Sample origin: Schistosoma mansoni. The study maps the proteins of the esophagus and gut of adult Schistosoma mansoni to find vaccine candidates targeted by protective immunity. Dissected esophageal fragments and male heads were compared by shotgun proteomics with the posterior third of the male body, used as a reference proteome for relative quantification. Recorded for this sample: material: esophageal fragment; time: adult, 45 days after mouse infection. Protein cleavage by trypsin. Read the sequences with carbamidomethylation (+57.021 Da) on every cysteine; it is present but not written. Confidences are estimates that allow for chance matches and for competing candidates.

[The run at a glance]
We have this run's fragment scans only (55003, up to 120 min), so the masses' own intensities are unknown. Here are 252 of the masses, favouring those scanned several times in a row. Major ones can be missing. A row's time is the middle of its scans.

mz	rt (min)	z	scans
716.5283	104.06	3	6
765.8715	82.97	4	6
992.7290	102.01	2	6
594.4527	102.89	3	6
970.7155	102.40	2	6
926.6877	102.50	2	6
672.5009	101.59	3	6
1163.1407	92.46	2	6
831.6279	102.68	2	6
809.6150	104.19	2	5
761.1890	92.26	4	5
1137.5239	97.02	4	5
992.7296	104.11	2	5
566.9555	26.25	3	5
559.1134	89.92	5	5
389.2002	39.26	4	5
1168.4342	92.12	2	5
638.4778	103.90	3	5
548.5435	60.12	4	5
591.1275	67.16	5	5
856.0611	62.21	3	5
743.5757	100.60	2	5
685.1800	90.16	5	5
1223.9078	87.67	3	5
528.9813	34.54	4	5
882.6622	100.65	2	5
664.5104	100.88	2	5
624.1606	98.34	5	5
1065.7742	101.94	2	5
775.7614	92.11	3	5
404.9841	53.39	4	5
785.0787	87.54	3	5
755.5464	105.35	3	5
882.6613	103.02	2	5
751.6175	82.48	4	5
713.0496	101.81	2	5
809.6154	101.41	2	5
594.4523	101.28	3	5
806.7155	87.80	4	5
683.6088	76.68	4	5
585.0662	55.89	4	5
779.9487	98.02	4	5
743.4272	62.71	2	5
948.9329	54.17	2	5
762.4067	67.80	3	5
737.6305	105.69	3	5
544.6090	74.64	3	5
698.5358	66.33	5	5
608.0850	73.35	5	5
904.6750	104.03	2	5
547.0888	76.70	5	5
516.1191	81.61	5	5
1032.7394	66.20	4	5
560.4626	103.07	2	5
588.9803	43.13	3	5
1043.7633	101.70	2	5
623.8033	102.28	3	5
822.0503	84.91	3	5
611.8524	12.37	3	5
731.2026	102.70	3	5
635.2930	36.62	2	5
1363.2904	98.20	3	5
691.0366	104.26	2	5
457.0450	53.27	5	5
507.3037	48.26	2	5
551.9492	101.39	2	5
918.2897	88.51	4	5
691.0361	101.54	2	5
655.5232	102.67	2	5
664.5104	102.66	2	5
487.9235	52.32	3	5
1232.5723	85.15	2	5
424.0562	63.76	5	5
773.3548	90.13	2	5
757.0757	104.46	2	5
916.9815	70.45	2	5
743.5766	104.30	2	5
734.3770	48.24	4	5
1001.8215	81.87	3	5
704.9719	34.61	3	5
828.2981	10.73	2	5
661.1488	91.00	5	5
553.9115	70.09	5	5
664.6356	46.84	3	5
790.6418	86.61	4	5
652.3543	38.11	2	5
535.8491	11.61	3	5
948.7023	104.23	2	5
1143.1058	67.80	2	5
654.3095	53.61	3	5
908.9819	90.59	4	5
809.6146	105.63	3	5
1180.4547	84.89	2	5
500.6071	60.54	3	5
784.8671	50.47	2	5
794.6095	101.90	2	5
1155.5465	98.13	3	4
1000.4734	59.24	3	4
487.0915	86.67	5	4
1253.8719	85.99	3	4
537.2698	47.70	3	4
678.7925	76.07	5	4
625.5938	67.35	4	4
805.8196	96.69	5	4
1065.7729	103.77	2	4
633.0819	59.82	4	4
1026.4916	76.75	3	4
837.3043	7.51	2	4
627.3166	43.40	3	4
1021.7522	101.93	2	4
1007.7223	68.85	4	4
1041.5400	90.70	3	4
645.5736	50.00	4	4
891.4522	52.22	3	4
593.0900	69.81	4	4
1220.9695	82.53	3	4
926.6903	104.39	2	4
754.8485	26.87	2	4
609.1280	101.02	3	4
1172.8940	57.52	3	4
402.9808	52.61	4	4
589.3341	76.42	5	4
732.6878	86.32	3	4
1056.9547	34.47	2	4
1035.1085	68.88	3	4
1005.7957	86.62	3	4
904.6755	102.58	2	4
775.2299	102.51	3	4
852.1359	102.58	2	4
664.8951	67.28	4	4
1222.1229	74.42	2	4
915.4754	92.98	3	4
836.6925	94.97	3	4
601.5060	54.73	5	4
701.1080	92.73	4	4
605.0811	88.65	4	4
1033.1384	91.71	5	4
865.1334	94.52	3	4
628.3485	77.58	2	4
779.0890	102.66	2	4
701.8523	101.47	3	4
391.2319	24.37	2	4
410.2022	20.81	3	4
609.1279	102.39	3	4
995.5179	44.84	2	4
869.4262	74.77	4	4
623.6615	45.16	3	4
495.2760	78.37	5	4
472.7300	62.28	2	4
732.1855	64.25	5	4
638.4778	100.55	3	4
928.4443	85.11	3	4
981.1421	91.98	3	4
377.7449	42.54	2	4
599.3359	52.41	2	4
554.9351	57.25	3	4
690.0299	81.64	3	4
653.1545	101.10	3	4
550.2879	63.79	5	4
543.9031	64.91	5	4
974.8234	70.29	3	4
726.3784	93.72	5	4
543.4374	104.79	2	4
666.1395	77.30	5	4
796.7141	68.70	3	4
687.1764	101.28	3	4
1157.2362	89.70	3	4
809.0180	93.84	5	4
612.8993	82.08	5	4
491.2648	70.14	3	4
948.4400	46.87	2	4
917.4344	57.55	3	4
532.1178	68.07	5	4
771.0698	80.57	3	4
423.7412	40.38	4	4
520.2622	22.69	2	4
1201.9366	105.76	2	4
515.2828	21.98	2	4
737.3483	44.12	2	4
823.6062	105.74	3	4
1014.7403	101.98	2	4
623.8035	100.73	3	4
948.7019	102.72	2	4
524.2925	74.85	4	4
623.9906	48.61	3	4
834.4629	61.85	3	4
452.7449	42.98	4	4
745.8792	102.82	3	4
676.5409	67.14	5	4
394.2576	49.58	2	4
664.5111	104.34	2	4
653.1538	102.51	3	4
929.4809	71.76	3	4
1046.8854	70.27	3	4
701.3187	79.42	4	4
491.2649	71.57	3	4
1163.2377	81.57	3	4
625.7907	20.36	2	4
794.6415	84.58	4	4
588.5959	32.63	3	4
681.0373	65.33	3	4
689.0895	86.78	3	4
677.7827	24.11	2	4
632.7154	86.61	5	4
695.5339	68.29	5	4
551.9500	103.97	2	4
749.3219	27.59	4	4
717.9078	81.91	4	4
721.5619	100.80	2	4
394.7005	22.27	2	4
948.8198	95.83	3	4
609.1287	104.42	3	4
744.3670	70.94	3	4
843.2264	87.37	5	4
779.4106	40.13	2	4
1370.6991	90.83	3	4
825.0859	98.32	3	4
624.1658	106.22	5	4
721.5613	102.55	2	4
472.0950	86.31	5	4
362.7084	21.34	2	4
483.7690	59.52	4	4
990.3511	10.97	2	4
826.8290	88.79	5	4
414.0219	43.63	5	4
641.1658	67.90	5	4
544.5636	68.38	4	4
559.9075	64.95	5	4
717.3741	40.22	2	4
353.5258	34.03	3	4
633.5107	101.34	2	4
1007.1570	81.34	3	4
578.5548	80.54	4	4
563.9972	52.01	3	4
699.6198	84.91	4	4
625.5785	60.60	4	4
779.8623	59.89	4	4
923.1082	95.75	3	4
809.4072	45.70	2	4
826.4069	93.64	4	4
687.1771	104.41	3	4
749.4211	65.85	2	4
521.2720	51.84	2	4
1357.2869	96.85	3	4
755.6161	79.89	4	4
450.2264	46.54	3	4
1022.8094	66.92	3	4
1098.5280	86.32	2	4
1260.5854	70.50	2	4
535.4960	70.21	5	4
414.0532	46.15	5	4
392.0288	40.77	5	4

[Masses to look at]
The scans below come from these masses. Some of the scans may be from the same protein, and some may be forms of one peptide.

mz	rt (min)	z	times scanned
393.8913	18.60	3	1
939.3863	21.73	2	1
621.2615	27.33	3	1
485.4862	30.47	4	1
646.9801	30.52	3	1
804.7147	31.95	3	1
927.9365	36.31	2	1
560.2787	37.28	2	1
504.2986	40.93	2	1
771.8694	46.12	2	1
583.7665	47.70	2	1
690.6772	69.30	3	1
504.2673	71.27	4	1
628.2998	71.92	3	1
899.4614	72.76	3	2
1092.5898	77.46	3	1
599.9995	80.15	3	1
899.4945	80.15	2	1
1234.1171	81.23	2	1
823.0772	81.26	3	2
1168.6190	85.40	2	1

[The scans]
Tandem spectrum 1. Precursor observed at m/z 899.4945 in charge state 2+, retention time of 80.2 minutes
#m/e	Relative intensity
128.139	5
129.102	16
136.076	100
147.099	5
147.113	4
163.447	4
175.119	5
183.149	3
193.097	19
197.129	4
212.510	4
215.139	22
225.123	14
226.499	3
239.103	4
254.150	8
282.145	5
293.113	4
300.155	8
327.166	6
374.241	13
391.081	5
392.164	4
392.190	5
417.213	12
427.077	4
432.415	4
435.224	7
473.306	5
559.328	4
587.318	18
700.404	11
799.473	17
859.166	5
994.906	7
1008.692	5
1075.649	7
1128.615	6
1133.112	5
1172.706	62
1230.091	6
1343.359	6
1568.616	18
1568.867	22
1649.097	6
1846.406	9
Match: ELGYYPSAALFLVLNK (fairly high)
Source protein: UBX domain-containing protein 4 (A0A3Q0KDE0)
Peak labels: 136.076 is imm(Y); 1172.706 is y11; 215.139 is a2; 587.318 is internal PSAALF; 129.102 is y1-H2O; 225.123 is b2-H2O; 374.241 is y3; 300.155 is b3; 1075.649 is y10; 327.166 is internal PSAA; 282.145 is b3-H2O; 473.306 is y4; 147.113 is y1

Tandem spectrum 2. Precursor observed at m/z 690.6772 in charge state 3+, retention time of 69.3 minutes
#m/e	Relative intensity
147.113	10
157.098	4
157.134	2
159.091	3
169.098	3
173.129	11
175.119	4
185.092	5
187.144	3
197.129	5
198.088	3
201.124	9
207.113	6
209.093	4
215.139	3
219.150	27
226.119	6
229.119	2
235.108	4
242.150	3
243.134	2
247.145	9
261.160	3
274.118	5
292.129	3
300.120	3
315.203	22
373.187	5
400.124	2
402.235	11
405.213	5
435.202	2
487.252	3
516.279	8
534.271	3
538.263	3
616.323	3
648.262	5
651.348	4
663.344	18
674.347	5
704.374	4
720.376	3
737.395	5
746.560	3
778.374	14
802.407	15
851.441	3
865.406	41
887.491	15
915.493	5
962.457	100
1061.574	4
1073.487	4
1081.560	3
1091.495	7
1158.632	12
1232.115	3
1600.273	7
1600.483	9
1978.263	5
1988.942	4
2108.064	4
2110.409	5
Match: FVGSFIQSLEPSDFNSPAK (high)
Source protein: Mesencephalic astrocyte-derived neurotrophic factor homolog (G4VJE7)
Peak labels: 962.457 is y9; 865.406 is y8; 219.150 is a2; 315.203 is y3; 663.344 is y6; 778.374 is y7; 402.235 is y4; 147.113 is y1; 201.124 is y2-NH3; 247.145 is b2; 516.279 is y5; 1091.495 is y10; 207.113 is internal SF-CO; 405.213 is internal GSFI; 373.187 is b4-H2O; 648.262 is internal PSDFNS; 274.118 is internal GSF-H2O; 185.092 is internal PS; 651.348 is b6; 1073.487 is y10-H2O; 157.098 is internal VG; 235.108 is internal SF; 292.129 is internal GSF; 538.263 is b5; 242.150 is internal IQ; 261.160 is internal FI; 215.139 is internal LE-CO; 300.120 is internal PSD; 169.098 is internal PA; 243.134 is internal LE

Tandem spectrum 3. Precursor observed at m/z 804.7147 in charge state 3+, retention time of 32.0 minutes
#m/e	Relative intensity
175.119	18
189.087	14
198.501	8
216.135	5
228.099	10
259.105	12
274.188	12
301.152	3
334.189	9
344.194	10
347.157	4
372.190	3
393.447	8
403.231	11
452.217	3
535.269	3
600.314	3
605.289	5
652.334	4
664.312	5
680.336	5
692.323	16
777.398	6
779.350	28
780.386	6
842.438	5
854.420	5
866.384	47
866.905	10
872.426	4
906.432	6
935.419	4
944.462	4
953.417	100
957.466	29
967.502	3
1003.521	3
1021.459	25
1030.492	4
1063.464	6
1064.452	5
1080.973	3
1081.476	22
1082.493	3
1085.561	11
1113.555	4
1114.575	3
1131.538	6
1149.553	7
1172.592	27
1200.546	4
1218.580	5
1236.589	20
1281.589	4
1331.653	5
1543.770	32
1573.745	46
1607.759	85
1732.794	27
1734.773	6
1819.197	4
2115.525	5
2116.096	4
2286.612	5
Match: TSGTPVHPPQESLQSSSSSDEVR (high)
Source protein: UBX domain-containing protein 4 (A0A3Q0KDE0)
Peak labels: 953.417 is y9; 866.384 is y8; 779.350 is y7; 1732.794 is y16; 1081.476 is y10; 175.119 is y1; 692.323 is y6; 189.087 is b2; 274.188 is y2; 403.231 is y3; 866.905 is y16 2+; 228.099 is b3-H2O; 334.189 is internal PVH; 1131.538 is b11; 777.398 is b8; 1063.464 is y10-H2O; 1331.653 is b13; 1218.580 is b12; 1064.452 is y10-NH3; 605.289 is y5; 680.336 is b7; 347.157 is b4; 1281.589 is y12; 1200.546 is b12-H2O; 652.334 is internal PPQESL; 935.419 is y17 2+; 452.217 is internal PPQE

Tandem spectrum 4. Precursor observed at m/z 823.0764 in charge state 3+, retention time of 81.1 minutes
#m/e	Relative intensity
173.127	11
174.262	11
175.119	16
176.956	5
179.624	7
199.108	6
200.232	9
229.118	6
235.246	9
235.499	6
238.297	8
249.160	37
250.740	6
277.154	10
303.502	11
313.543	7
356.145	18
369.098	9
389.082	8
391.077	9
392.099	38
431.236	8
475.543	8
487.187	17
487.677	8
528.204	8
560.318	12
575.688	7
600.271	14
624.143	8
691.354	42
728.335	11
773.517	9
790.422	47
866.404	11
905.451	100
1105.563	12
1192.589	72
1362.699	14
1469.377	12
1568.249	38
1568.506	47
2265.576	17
Match: IYPEEMIQTGISSIDVMNSIAR (fairly high)
Source protein: Vacuolar proton pump subunit B (G4LWA8)
Peak labels: 905.451 is y8; 1192.589 is y11; 790.422 is y7; 691.354 is y6; 249.160 is a2; 356.145 is internal PEE; 487.187 is internal PEEM; 175.119 is y1; 1362.699 is y13; 600.271 is internal PEEMI; 560.318 is y5; 1105.563 is y10; 277.154 is b2; 229.118 is internal ID

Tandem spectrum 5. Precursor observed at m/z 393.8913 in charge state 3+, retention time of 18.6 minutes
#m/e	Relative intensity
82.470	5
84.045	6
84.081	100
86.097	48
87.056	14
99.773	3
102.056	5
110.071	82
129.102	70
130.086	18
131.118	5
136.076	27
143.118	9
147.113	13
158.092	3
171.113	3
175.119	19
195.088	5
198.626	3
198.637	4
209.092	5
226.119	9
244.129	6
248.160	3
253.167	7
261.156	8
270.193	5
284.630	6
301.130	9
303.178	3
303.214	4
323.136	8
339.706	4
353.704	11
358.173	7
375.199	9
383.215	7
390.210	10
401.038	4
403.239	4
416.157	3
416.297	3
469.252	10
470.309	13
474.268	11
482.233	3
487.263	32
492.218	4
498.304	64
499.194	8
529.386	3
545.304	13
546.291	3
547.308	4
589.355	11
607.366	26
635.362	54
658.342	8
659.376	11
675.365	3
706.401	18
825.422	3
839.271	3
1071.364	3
Match: LRVEHAVNNK (high)
Source protein: Putative arginine/serine-rich splicing factor (G4VRU2)
Peak labels: 84.081 is imm(K-NH3); 110.071 is imm(H); 129.102 is y1-H2O; 498.304 is b4; 635.362 is b5; 86.097 is imm(L/I); 607.366 is a5; 706.401 is b6; 130.086 is y1-NH3; 87.056 is imm(N); 147.113 is y1; 470.309 is a4; 545.304 is y5; 474.268 is y4; 353.704 is b6 2+; 375.199 is y3; 143.118 is internal AV-CO; 261.156 is y2; 253.167 is b2-NH3; 358.173 is y3-NH3; 84.045 is imm(E-H2O); 244.129 is y2-NH3; 270.193 is b2; 102.056 is imm(E); 403.239 is b7 2+; 171.113 is internal AV

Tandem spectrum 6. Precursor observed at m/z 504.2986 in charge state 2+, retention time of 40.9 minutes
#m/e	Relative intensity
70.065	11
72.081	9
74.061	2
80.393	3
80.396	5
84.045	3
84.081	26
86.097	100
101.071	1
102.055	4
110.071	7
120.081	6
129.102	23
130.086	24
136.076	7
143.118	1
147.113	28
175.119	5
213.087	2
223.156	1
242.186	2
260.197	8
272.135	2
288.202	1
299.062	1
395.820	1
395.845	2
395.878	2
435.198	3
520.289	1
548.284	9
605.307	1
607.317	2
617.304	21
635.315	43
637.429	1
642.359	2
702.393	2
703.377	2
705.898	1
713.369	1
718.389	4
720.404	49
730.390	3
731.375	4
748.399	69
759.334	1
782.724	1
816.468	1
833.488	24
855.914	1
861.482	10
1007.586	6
Match: RDYISLIK (high)
Source protein: Mesencephalic astrocyte-derived neurotrophic factor homolog (G4VJE7)
Peak labels: 86.097 is imm(L/I); 748.399 is b6; 720.404 is a6; 635.315 is b5; 147.113 is y1; 84.081 is imm(K-NH3); 833.488 is a7; 130.086 is y1-NH3; 129.102 is y1-H2O; 617.304 is b5-H2O; 861.482 is b7; 548.284 is b4; 260.197 is y2; 136.076 is imm(Y); 1007.586 is p; 731.375 is b6-NH3; 730.390 is b6-H2O; 435.198 is b3; 607.317 is a5; 242.186 is y2-H2O; 272.135 is b2; 520.289 is a4

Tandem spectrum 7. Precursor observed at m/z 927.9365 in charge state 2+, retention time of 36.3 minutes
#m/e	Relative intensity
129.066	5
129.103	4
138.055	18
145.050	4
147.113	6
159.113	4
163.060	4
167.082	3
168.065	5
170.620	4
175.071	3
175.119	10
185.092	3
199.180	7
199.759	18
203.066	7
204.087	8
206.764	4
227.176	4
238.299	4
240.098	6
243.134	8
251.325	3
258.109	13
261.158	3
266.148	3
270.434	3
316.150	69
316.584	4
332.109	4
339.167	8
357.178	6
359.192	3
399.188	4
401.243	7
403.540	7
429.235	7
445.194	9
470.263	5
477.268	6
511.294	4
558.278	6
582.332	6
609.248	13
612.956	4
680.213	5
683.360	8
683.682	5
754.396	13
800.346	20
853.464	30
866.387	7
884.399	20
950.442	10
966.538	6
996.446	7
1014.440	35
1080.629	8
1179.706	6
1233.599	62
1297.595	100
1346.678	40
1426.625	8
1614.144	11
Match: SDIIEPSVSSM(ox)SETQTK (fairly high)
Source protein: UBX domain-containing protein 4 (A0A3Q0KDE0)
Peak labels: 1297.595 is y12; 316.150 is b3; 1233.599 is y12-CH4SO; 1014.440 is y9; 950.442 is y9-CH4SO; 1426.625 is y13; 401.243 is a4; 429.235 is b4; 203.066 is b2; 147.113 is y1; 558.278 is b5; 477.268 is y4; 129.103 is y1-H2O; 359.192 is y3-NH3; 175.071 is a2

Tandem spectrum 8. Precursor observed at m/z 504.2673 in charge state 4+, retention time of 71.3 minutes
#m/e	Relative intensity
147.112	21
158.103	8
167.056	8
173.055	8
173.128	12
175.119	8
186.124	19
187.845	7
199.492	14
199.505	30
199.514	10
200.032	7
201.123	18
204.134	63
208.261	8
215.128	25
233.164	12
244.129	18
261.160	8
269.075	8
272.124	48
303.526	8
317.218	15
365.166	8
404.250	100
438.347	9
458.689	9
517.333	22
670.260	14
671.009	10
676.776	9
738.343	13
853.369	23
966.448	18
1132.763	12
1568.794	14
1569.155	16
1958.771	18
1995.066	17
Match: DGVIDKHDLEDIFISLGK (fairly high)
Source protein: Myosin regulatory light chain ef-hand protein (A0A5K4FCT1)
Peak labels: 404.250 is y4; 204.134 is y2; 272.124 is b3; 517.333 is y5; 147.112 is y1; 186.124 is y2-H2O; 201.123 is internal IS; 244.129 is a3; 317.218 is y3; 233.164 is internal IF-CO; 173.128 is internal IS-CO; 173.055 is b2; 261.160 is internal IF

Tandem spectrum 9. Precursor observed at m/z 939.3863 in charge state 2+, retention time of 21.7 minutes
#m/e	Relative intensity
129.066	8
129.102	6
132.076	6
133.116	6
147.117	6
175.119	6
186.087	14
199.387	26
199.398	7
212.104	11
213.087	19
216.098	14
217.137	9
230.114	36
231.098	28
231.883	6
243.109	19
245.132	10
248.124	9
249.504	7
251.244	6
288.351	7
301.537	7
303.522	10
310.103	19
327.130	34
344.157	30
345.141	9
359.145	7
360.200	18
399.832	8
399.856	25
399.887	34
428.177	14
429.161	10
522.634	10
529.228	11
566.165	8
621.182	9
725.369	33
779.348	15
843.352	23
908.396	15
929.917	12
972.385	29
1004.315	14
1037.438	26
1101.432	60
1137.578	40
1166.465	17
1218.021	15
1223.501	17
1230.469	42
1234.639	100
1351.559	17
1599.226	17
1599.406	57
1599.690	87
Match: MIM(ox)HGQEEEEGQTNQT (fairly high)
Source protein: Myosin regulatory light chain ef-hand protein (A0A5K4FCT1)
Peak labels: 1101.432 is b9; 1230.469 is b10; 230.114 is y2-H2O; 344.157 is y3-H2O; 972.385 is b8; 231.098 is y2-NH3; 1037.438 is b9-CH4SO; 843.352 is b7; 1223.501 is b11-CH4SO; 1351.559 is b12-CH4SO; 779.348 is b7-CH4SO; 908.396 is b8-CH4SO; 529.228 is b4; 245.132 is b2; 217.137 is a2; 248.124 is y2; 345.141 is y3-NH3

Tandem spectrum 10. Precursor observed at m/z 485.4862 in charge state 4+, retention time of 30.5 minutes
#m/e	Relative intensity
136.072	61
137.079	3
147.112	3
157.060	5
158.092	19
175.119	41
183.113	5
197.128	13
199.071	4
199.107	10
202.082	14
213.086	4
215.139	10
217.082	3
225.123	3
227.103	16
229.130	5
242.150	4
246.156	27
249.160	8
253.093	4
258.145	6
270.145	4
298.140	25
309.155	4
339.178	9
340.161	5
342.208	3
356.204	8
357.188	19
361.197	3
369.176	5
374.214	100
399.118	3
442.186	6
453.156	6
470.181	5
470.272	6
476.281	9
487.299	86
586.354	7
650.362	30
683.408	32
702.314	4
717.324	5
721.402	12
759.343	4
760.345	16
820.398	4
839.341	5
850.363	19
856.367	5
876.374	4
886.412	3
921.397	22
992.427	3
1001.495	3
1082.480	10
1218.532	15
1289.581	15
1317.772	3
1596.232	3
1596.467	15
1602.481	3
Match: SNMHKHDPEAAAYLQAR (high)
Source protein: Mesencephalic astrocyte-derived neurotrophic factor homolog (G4VJE7)
Peak labels: 374.214 is y3; 487.299 is y4; 175.119 is y1; 650.362 is y5; 246.156 is y2; 298.140 is internal PEA; 158.092 is y1-NH3; 357.188 is y3-NH3; 850.363 is b7; 227.103 is internal PE; 1218.532 is b11; 202.082 is b2; 721.402 is y6; 199.107 is internal PE-CO; 356.204 is y3-H2O; 442.186 is a4; 453.156 is b4-NH3; 470.272 is y4-NH3; 369.176 is internal PEAA; 717.324 is b6-H2O; 470.181 is b4; 229.130 is y2-NH3; 242.150 is internal LQ; 213.086 is internal DP; 253.093 is internal HD

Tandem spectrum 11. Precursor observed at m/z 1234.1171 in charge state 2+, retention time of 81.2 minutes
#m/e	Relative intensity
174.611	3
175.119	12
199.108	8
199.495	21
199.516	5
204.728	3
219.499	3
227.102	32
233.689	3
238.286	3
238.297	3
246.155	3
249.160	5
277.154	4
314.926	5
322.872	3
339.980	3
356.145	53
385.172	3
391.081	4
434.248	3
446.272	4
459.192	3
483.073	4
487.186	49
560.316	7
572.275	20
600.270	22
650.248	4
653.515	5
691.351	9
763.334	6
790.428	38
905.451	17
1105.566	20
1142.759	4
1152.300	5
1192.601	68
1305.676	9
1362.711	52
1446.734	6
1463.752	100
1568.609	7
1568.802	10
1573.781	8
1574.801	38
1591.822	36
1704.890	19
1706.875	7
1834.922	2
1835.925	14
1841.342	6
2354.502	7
Same neutral mass as scan 4, in a different charge state and at about the same time. The peaks in common include that scan's y1, y5, y6, y7, y8, y10, y11 and y13.
Match: IYPEEMIQTGISSIDVMNSIAR (high)
Source protein: Vacuolar proton pump subunit B (G4LWA8)
Peak labels: 1463.752 is y14; 1192.601 is y11; 356.145 is internal PEE; 1362.711 is y13; 487.186 is internal PEEM; 790.428 is y7; 1574.801 is y15-NH3; 1591.822 is y15; 227.102 is internal PE; 600.270 is internal PEEMI; 1105.566 is y10; 1704.890 is y16; 905.451 is y8; 1835.925 is y17; 175.119 is y1; 691.351 is y6; 1305.676 is y12; 1573.781 is y15-H2O; 199.108 is internal PE-CO; 560.316 is y5; 1446.734 is y14-NH3; 763.334 is b6; 249.160 is a2; 446.272 is y4; 277.154 is b2; 246.155 is y2

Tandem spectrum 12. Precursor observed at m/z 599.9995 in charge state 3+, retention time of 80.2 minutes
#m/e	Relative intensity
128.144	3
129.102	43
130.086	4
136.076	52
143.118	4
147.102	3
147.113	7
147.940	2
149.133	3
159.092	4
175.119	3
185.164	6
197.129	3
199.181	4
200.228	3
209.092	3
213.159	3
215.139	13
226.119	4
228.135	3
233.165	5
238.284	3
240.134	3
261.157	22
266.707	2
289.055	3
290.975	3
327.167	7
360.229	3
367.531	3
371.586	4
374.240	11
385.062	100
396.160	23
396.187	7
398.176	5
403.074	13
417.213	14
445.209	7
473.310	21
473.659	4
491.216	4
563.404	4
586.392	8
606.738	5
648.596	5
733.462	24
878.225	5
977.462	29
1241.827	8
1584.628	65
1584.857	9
The same neutral mass as scan 1, at another charge and at about the same time. Shared peaks include that scan's y1, y3 and y4.
Match: ELGYYPSAALFLVLNK (fairly high)
Source protein: UBX domain-containing protein 4 (A0A3Q0KDE0)
Peak labels: 136.076 is imm(Y); 129.102 is y1-H2O; 733.462 is y6; 261.157 is y2; 473.310 is y4; 215.139 is a2; 374.240 is y3; 586.392 is y5; 445.209 is b4-H2O; 327.167 is internal PSAA; 147.113 is y1; 130.086 is y1-NH3; 360.229 is internal FLV

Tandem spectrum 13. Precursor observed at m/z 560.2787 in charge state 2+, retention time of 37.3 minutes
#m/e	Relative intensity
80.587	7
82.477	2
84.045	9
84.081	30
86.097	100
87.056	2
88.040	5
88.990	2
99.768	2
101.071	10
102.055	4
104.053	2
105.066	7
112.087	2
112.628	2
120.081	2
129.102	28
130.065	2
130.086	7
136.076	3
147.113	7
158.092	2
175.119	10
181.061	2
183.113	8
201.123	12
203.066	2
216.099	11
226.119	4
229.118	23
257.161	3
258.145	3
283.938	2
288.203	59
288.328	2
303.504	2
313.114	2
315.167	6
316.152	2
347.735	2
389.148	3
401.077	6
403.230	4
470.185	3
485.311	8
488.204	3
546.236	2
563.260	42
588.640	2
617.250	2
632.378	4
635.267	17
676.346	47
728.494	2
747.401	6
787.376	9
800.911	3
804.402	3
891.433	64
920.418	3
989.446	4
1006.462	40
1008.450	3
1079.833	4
Match: IDSQICDLR (high)
Source protein: Mesencephalic astrocyte-derived neurotrophic factor homolog (G4VJE7)
Peak labels: 86.097 is imm(L/I); 891.433 is y7; 288.203 is y2; 676.346 is y5; 563.260 is y4; 1006.462 is y8; 229.118 is b2; 201.123 is a2; 216.099 is internal SQ; 101.071 is imm(Q); 175.119 is y1; 84.045 is imm(Q-NH3); 787.376 is y6-NH3; 88.040 is imm(D); 403.230 is y3; 804.402 is y6; 389.148 is internal ICD; 316.152 is b3; 546.236 is y4-NH3; 158.092 is y1-NH3; 203.066 is internal DS; 112.087 is imm(R-NH3)

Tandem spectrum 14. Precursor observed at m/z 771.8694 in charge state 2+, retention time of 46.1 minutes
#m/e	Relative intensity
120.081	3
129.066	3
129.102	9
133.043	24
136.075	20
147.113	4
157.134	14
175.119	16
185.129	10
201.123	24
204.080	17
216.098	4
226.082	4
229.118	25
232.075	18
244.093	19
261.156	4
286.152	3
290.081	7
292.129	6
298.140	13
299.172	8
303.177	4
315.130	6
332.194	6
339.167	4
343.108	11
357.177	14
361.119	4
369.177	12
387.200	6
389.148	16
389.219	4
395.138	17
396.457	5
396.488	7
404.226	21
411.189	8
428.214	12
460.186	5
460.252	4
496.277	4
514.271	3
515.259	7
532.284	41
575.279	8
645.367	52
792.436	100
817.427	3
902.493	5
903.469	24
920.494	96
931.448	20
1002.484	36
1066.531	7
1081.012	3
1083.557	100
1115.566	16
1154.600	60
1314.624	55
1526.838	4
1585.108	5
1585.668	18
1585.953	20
Match: VECAYQFIQTQR (high)
Source protein: UBX domain-containing protein 4 (A0A3Q0KDE0)
Peak labels: 792.436 is y6; 1083.557 is y8; 920.494 is y7; 1154.600 is y9; 1314.624 is y10; 645.367 is y5; 532.284 is y4; 229.118 is b2; 133.043 is imm(C(cam)); 903.469 is y7-NH3; 201.123 is a2; 404.226 is y3; 136.075 is imm(Y); 232.075 is internal CA; 204.080 is internal CA-CO; 395.138 is internal CAY; 389.148 is b3; 175.119 is y1; 343.108 is internal ECA-H2O; 1066.531 is y8-NH3; 290.081 is internal EC; 515.259 is y4-NH3; 387.200 is y3-NH3; 292.129 is internal YQ; 460.186 is b4; 902.493 is y7-H2O; 361.119 is internal ECA; 389.219 is internal QFI; 303.177 is y2; 514.271 is y4-H2O; 286.152 is y2-NH3; 120.081 is imm(F)

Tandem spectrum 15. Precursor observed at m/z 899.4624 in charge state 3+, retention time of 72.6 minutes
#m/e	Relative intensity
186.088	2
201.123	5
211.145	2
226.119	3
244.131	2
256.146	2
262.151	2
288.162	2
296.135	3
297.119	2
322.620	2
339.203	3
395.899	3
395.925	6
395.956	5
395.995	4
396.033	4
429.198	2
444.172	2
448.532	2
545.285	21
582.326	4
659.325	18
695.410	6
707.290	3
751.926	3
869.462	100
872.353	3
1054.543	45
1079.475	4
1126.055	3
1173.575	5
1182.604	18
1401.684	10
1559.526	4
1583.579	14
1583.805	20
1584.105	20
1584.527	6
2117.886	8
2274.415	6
Match: DKGPAILAEDYLDIQGQPINPWSR (fairly high)
Source protein: Vacuolar proton pump subunit B (G4LWA8)
Peak labels: 869.462 is y7; 1054.543 is y9; 545.285 is y4; 1182.604 is y10; 659.325 is y5; 1401.684 is b13; 695.410 is b7; 1173.575 is b11; 582.326 is b6; 226.119 is b2-H2O; 339.203 is b7-H2O 2+; 211.145 is internal PI; 262.151 is y2; 429.198 is internal LAED; 186.088 is internal QG; 244.131 is b2

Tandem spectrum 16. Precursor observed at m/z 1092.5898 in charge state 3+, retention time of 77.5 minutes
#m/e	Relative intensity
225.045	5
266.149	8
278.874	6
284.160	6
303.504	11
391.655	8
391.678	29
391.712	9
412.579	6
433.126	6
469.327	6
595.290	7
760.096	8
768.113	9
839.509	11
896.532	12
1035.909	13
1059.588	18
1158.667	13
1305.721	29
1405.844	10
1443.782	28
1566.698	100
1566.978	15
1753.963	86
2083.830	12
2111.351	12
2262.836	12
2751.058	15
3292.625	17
Match: LLPVSSVDSVSFAGYPTLHFVYGGPGIQLVR (low)
Source protein: Dipeptidyl-peptidase 9 (S09 family) (A0A5K4ELC1), if the peptide is right
Peak labels: 1753.963 is y16; 1305.721 is y12; 1059.588 is y10; 1158.667 is y11; 896.532 is y9; 839.509 is y8; 266.149 is internal PVS-H2O; 284.160 is internal PVS

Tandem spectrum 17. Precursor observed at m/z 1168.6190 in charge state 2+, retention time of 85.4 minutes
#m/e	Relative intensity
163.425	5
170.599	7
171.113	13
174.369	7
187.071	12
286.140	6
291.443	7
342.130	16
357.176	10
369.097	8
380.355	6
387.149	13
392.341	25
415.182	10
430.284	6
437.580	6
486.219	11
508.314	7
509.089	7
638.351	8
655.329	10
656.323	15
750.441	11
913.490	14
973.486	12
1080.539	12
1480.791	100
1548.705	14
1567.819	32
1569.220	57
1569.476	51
Match: AVVGEEALSPEDLLYLEFLTK (fairly high)
Source protein: Vacuolar proton pump subunit B (G4LWA8)
Peak labels: 1480.791 is y12; 1567.819 is y13; 342.130 is internal PED; 656.323 is b7; 913.490 is y7; 171.113 is b2; 387.149 is internal GEEA; 750.441 is y6; 415.182 is internal VGEE; 508.314 is y4; 286.140 is internal VGE

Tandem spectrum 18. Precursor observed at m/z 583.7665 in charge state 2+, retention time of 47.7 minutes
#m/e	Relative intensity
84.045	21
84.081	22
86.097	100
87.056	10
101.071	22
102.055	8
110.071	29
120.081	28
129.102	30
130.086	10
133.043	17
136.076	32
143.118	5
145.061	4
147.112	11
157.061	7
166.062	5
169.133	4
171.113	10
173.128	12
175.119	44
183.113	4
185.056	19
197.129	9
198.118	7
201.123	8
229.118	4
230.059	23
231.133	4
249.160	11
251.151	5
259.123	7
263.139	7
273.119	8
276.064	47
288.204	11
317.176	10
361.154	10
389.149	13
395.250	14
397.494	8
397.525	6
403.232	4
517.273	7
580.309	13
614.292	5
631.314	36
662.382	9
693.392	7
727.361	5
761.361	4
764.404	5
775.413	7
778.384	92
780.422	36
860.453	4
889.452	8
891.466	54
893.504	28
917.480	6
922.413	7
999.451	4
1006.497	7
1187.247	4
Match: CDIFNNLDR (high)
Source protein: Dipeptidyl-peptidase 9 (S09 family) (A0A5K4ELC1)
Peak labels: 86.097 is imm(L/I); 778.384 is y6; 891.466 is y7; 276.064 is b2; 175.119 is y1; 631.314 is y5; 120.081 is imm(F); 133.043 is a1; 389.149 is b3; 87.056 is imm(N); 361.154 is a3; 201.123 is internal DI-CO; 273.119 is y2-NH3; 1006.497 is y8; 517.273 is y4; 614.292 is y5-NH3; 761.361 is y6-NH3; 229.118 is internal DI; 403.232 is y3

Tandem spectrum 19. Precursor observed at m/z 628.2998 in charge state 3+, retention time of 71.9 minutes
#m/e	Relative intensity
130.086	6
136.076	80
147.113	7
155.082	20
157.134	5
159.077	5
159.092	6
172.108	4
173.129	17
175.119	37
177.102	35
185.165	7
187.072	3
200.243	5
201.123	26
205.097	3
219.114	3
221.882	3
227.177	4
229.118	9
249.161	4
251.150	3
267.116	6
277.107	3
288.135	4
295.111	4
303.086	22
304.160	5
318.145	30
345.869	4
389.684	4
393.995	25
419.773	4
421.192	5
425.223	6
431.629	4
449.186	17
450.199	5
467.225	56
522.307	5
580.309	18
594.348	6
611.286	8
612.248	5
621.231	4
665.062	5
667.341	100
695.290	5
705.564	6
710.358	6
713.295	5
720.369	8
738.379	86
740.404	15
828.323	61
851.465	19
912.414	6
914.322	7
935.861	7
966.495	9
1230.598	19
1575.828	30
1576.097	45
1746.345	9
Match: GFPGYMYTDLASIYER (fairly high)
Source protein: Vacuolar proton pump subunit B (G4LWA8)
Peak labels: 667.341 is y5; 738.379 is y6; 136.076 is imm(Y); 467.225 is y3; 175.119 is y1; 177.102 is a2; 318.145 is internal PGY; 201.123 is internal SI; 155.082 is internal PG; 1230.598 is y10; 851.465 is y7; 580.309 is y4; 173.129 is internal SI-CO; 449.186 is internal PGYM; 966.495 is y8; 229.118 is internal DL; 720.369 is y6-H2O; 267.116 is internal YM-CO; 713.295 is internal PGYMYT; 612.248 is internal PGYMY; 304.160 is y2; 159.077 is internal AS; 450.199 is y3-NH3; 295.111 is internal YM; 205.097 is b2

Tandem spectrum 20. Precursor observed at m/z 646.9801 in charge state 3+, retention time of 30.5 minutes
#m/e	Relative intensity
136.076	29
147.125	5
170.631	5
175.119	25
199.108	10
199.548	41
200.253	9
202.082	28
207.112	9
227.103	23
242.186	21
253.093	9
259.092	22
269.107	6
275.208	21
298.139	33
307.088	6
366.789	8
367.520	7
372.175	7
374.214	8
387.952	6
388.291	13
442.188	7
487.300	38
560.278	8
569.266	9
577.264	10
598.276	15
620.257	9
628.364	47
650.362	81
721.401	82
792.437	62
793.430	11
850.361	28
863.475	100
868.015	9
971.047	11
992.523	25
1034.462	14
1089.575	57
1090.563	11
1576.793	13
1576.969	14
The same neutral mass as scan 10, in a different charge state and at about the same time. Shared peaks include scan 10's b2, b7, y1, y3, y4, y5 and y6.
Match: SNMHKHDPEAAAYLQAR (high)
Source protein: Mesencephalic astrocyte-derived neurotrophic factor homolog (G4VJE7)
Peak labels: 863.475 is y8; 721.401 is y6; 650.362 is y5; 792.437 is y7; 1089.575 is y10; 487.300 is y4; 298.139 is internal PEA; 136.076 is imm(Y); 202.082 is b2; 850.361 is b7; 175.119 is y1; 992.523 is y9; 227.103 is internal PE; 598.276 is b5; 199.108 is internal PE-CO; 253.093 is internal HD; 374.214 is y3; 269.107 is internal MH

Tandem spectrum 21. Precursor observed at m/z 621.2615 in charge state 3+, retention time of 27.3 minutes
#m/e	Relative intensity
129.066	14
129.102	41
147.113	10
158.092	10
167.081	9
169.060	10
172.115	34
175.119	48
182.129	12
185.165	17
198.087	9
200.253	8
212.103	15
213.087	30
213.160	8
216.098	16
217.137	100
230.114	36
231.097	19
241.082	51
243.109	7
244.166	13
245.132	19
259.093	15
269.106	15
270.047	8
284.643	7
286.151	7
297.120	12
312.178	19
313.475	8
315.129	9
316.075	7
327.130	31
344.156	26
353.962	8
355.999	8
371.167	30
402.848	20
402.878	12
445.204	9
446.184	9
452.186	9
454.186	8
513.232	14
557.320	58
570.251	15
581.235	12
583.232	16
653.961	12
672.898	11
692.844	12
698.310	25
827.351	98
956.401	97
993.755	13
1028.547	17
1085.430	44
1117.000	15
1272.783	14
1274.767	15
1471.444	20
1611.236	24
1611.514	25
Relative to scan 9, this peptide measures about 16.00 Da lighter. Shared peaks include that scan's b2. Shifted by that mass: that scan's b4 to 513.232, b7 to 827.351, b8 to 956.401, b9 to 1085.430.
Match: MIMHGQEEEEGQTNQT (fairly high)
Source protein: Myosin regulatory light chain ef-hand protein (A0A5K4FCT1)
Peak labels: 217.137 is a2; 827.351 is b7; 956.401 is b8; 1085.430 is b9; 230.114 is y2-H2O; 344.156 is y3-H2O; 698.310 is b6; 245.132 is b2; 231.097 is y2-NH3; 570.251 is b5; 513.232 is b4; 297.120 is internal GQE-H2O; 446.184 is y4-NH3; 452.186 is internal HGQE; 315.129 is internal GQE; 445.204 is y4-H2O; 454.186 is internal MHGQ

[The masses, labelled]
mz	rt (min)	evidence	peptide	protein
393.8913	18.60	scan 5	LRVEHAVNNK	Putative arginine/serine-rich splicing factor (G4VRU2)
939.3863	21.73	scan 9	MIM(ox)HGQEEEEGQTNQT	Myosin regulatory light chain ef-hand protein (A0A5K4FCT1)
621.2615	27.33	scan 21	MIMHGQEEEEGQTNQT	Myosin regulatory light chain ef-hand protein (A0A5K4FCT1)
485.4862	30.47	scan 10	SNMHKHDPEAAAYLQAR	Mesencephalic astrocyte-derived neurotrophic factor homolog (G4VJE7)
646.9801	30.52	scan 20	SNMHKHDPEAAAYLQAR	Mesencephalic astrocyte-derived neurotrophic factor homolog (G4VJE7)
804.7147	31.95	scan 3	TSGTPVHPPQESLQSSSSSDEVR	UBX domain-containing protein 4 (A0A3Q0KDE0)
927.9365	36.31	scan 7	SDIIEPSVSSM(ox)SETQTK	UBX domain-containing protein 4 (A0A3Q0KDE0)
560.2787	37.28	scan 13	IDSQICDLR	Mesencephalic astrocyte-derived neurotrophic factor homolog (G4VJE7)
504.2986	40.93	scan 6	RDYISLIK	Mesencephalic astrocyte-derived neurotrophic factor homolog (G4VJE7)
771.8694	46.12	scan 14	VECAYQFIQTQR	UBX domain-containing protein 4 (A0A3Q0KDE0)
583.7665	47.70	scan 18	CDIFNNLDR	Dipeptidyl-peptidase 9 (S09 family) (A0A5K4ELC1)
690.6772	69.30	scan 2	FVGSFIQSLEPSDFNSPAK	Mesencephalic astrocyte-derived neurotrophic factor homolog (G4VJE7)
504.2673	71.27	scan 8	DGVIDKHDLEDIFISLGK	Myosin regulatory light chain ef-hand protein (A0A5K4FCT1)
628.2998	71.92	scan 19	GFPGYMYTDLASIYER	Vacuolar proton pump subunit B (G4LWA8)
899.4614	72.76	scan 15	DKGPAILAEDYLDIQGQPINPWSR	Vacuolar proton pump subunit B (G4LWA8)
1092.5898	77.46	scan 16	LLPVSSVDSVSFAGYPTLHFVYGGPGIQLVR (uncertain)	Dipeptidyl-peptidase 9 (S09 family) (A0A5K4ELC1), if the peptide is right
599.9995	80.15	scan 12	ELGYYPSAALFLVLNK	UBX domain-containing protein 4 (A0A3Q0KDE0)
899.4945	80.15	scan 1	ELGYYPSAALFLVLNK	UBX domain-containing protein 4 (A0A3Q0KDE0)
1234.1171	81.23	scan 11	IYPEEMIQTGISSIDVMNSIAR	Vacuolar proton pump subunit B (G4LWA8)
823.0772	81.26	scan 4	IYPEEMIQTGISSIDVMNSIAR	Vacuolar proton pump subunit B (G4LWA8)
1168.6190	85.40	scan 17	AVVGEEALSPEDLLYLEFLTK	Vacuolar proton pump subunit B (G4LWA8)

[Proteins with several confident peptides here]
- Scans 1, 3, 7, 12 and 14: 4 peptides of UBX domain-containing protein 4 (A0A3Q0KDE0). These scans cover residues 138-154, 164-175, 258-280 and 363-378 of its 486 residues.
- Scans 2, 6, 10, 13 and 20: 4 peptides of Mesencephalic astrocyte-derived neurotrophic factor homolog (G4VJE7). These scans cover residues 35-53, 110-118 and 156-180 of its 183 residues.
- Scans 4, 11, 15, 17 and 19: 4 peptides of Vacuolar proton pump subunit B (G4LWA8). These scans cover residues 119-164, 302-317 and 417-437 of its 486 residues.
- Scans 8, 9 and 21: 2 peptides of Myosin regulatory light chain ef-hand protein (A0A5K4FCT1). These scans cover residues 45-62 and 160-175 of its 175 residues.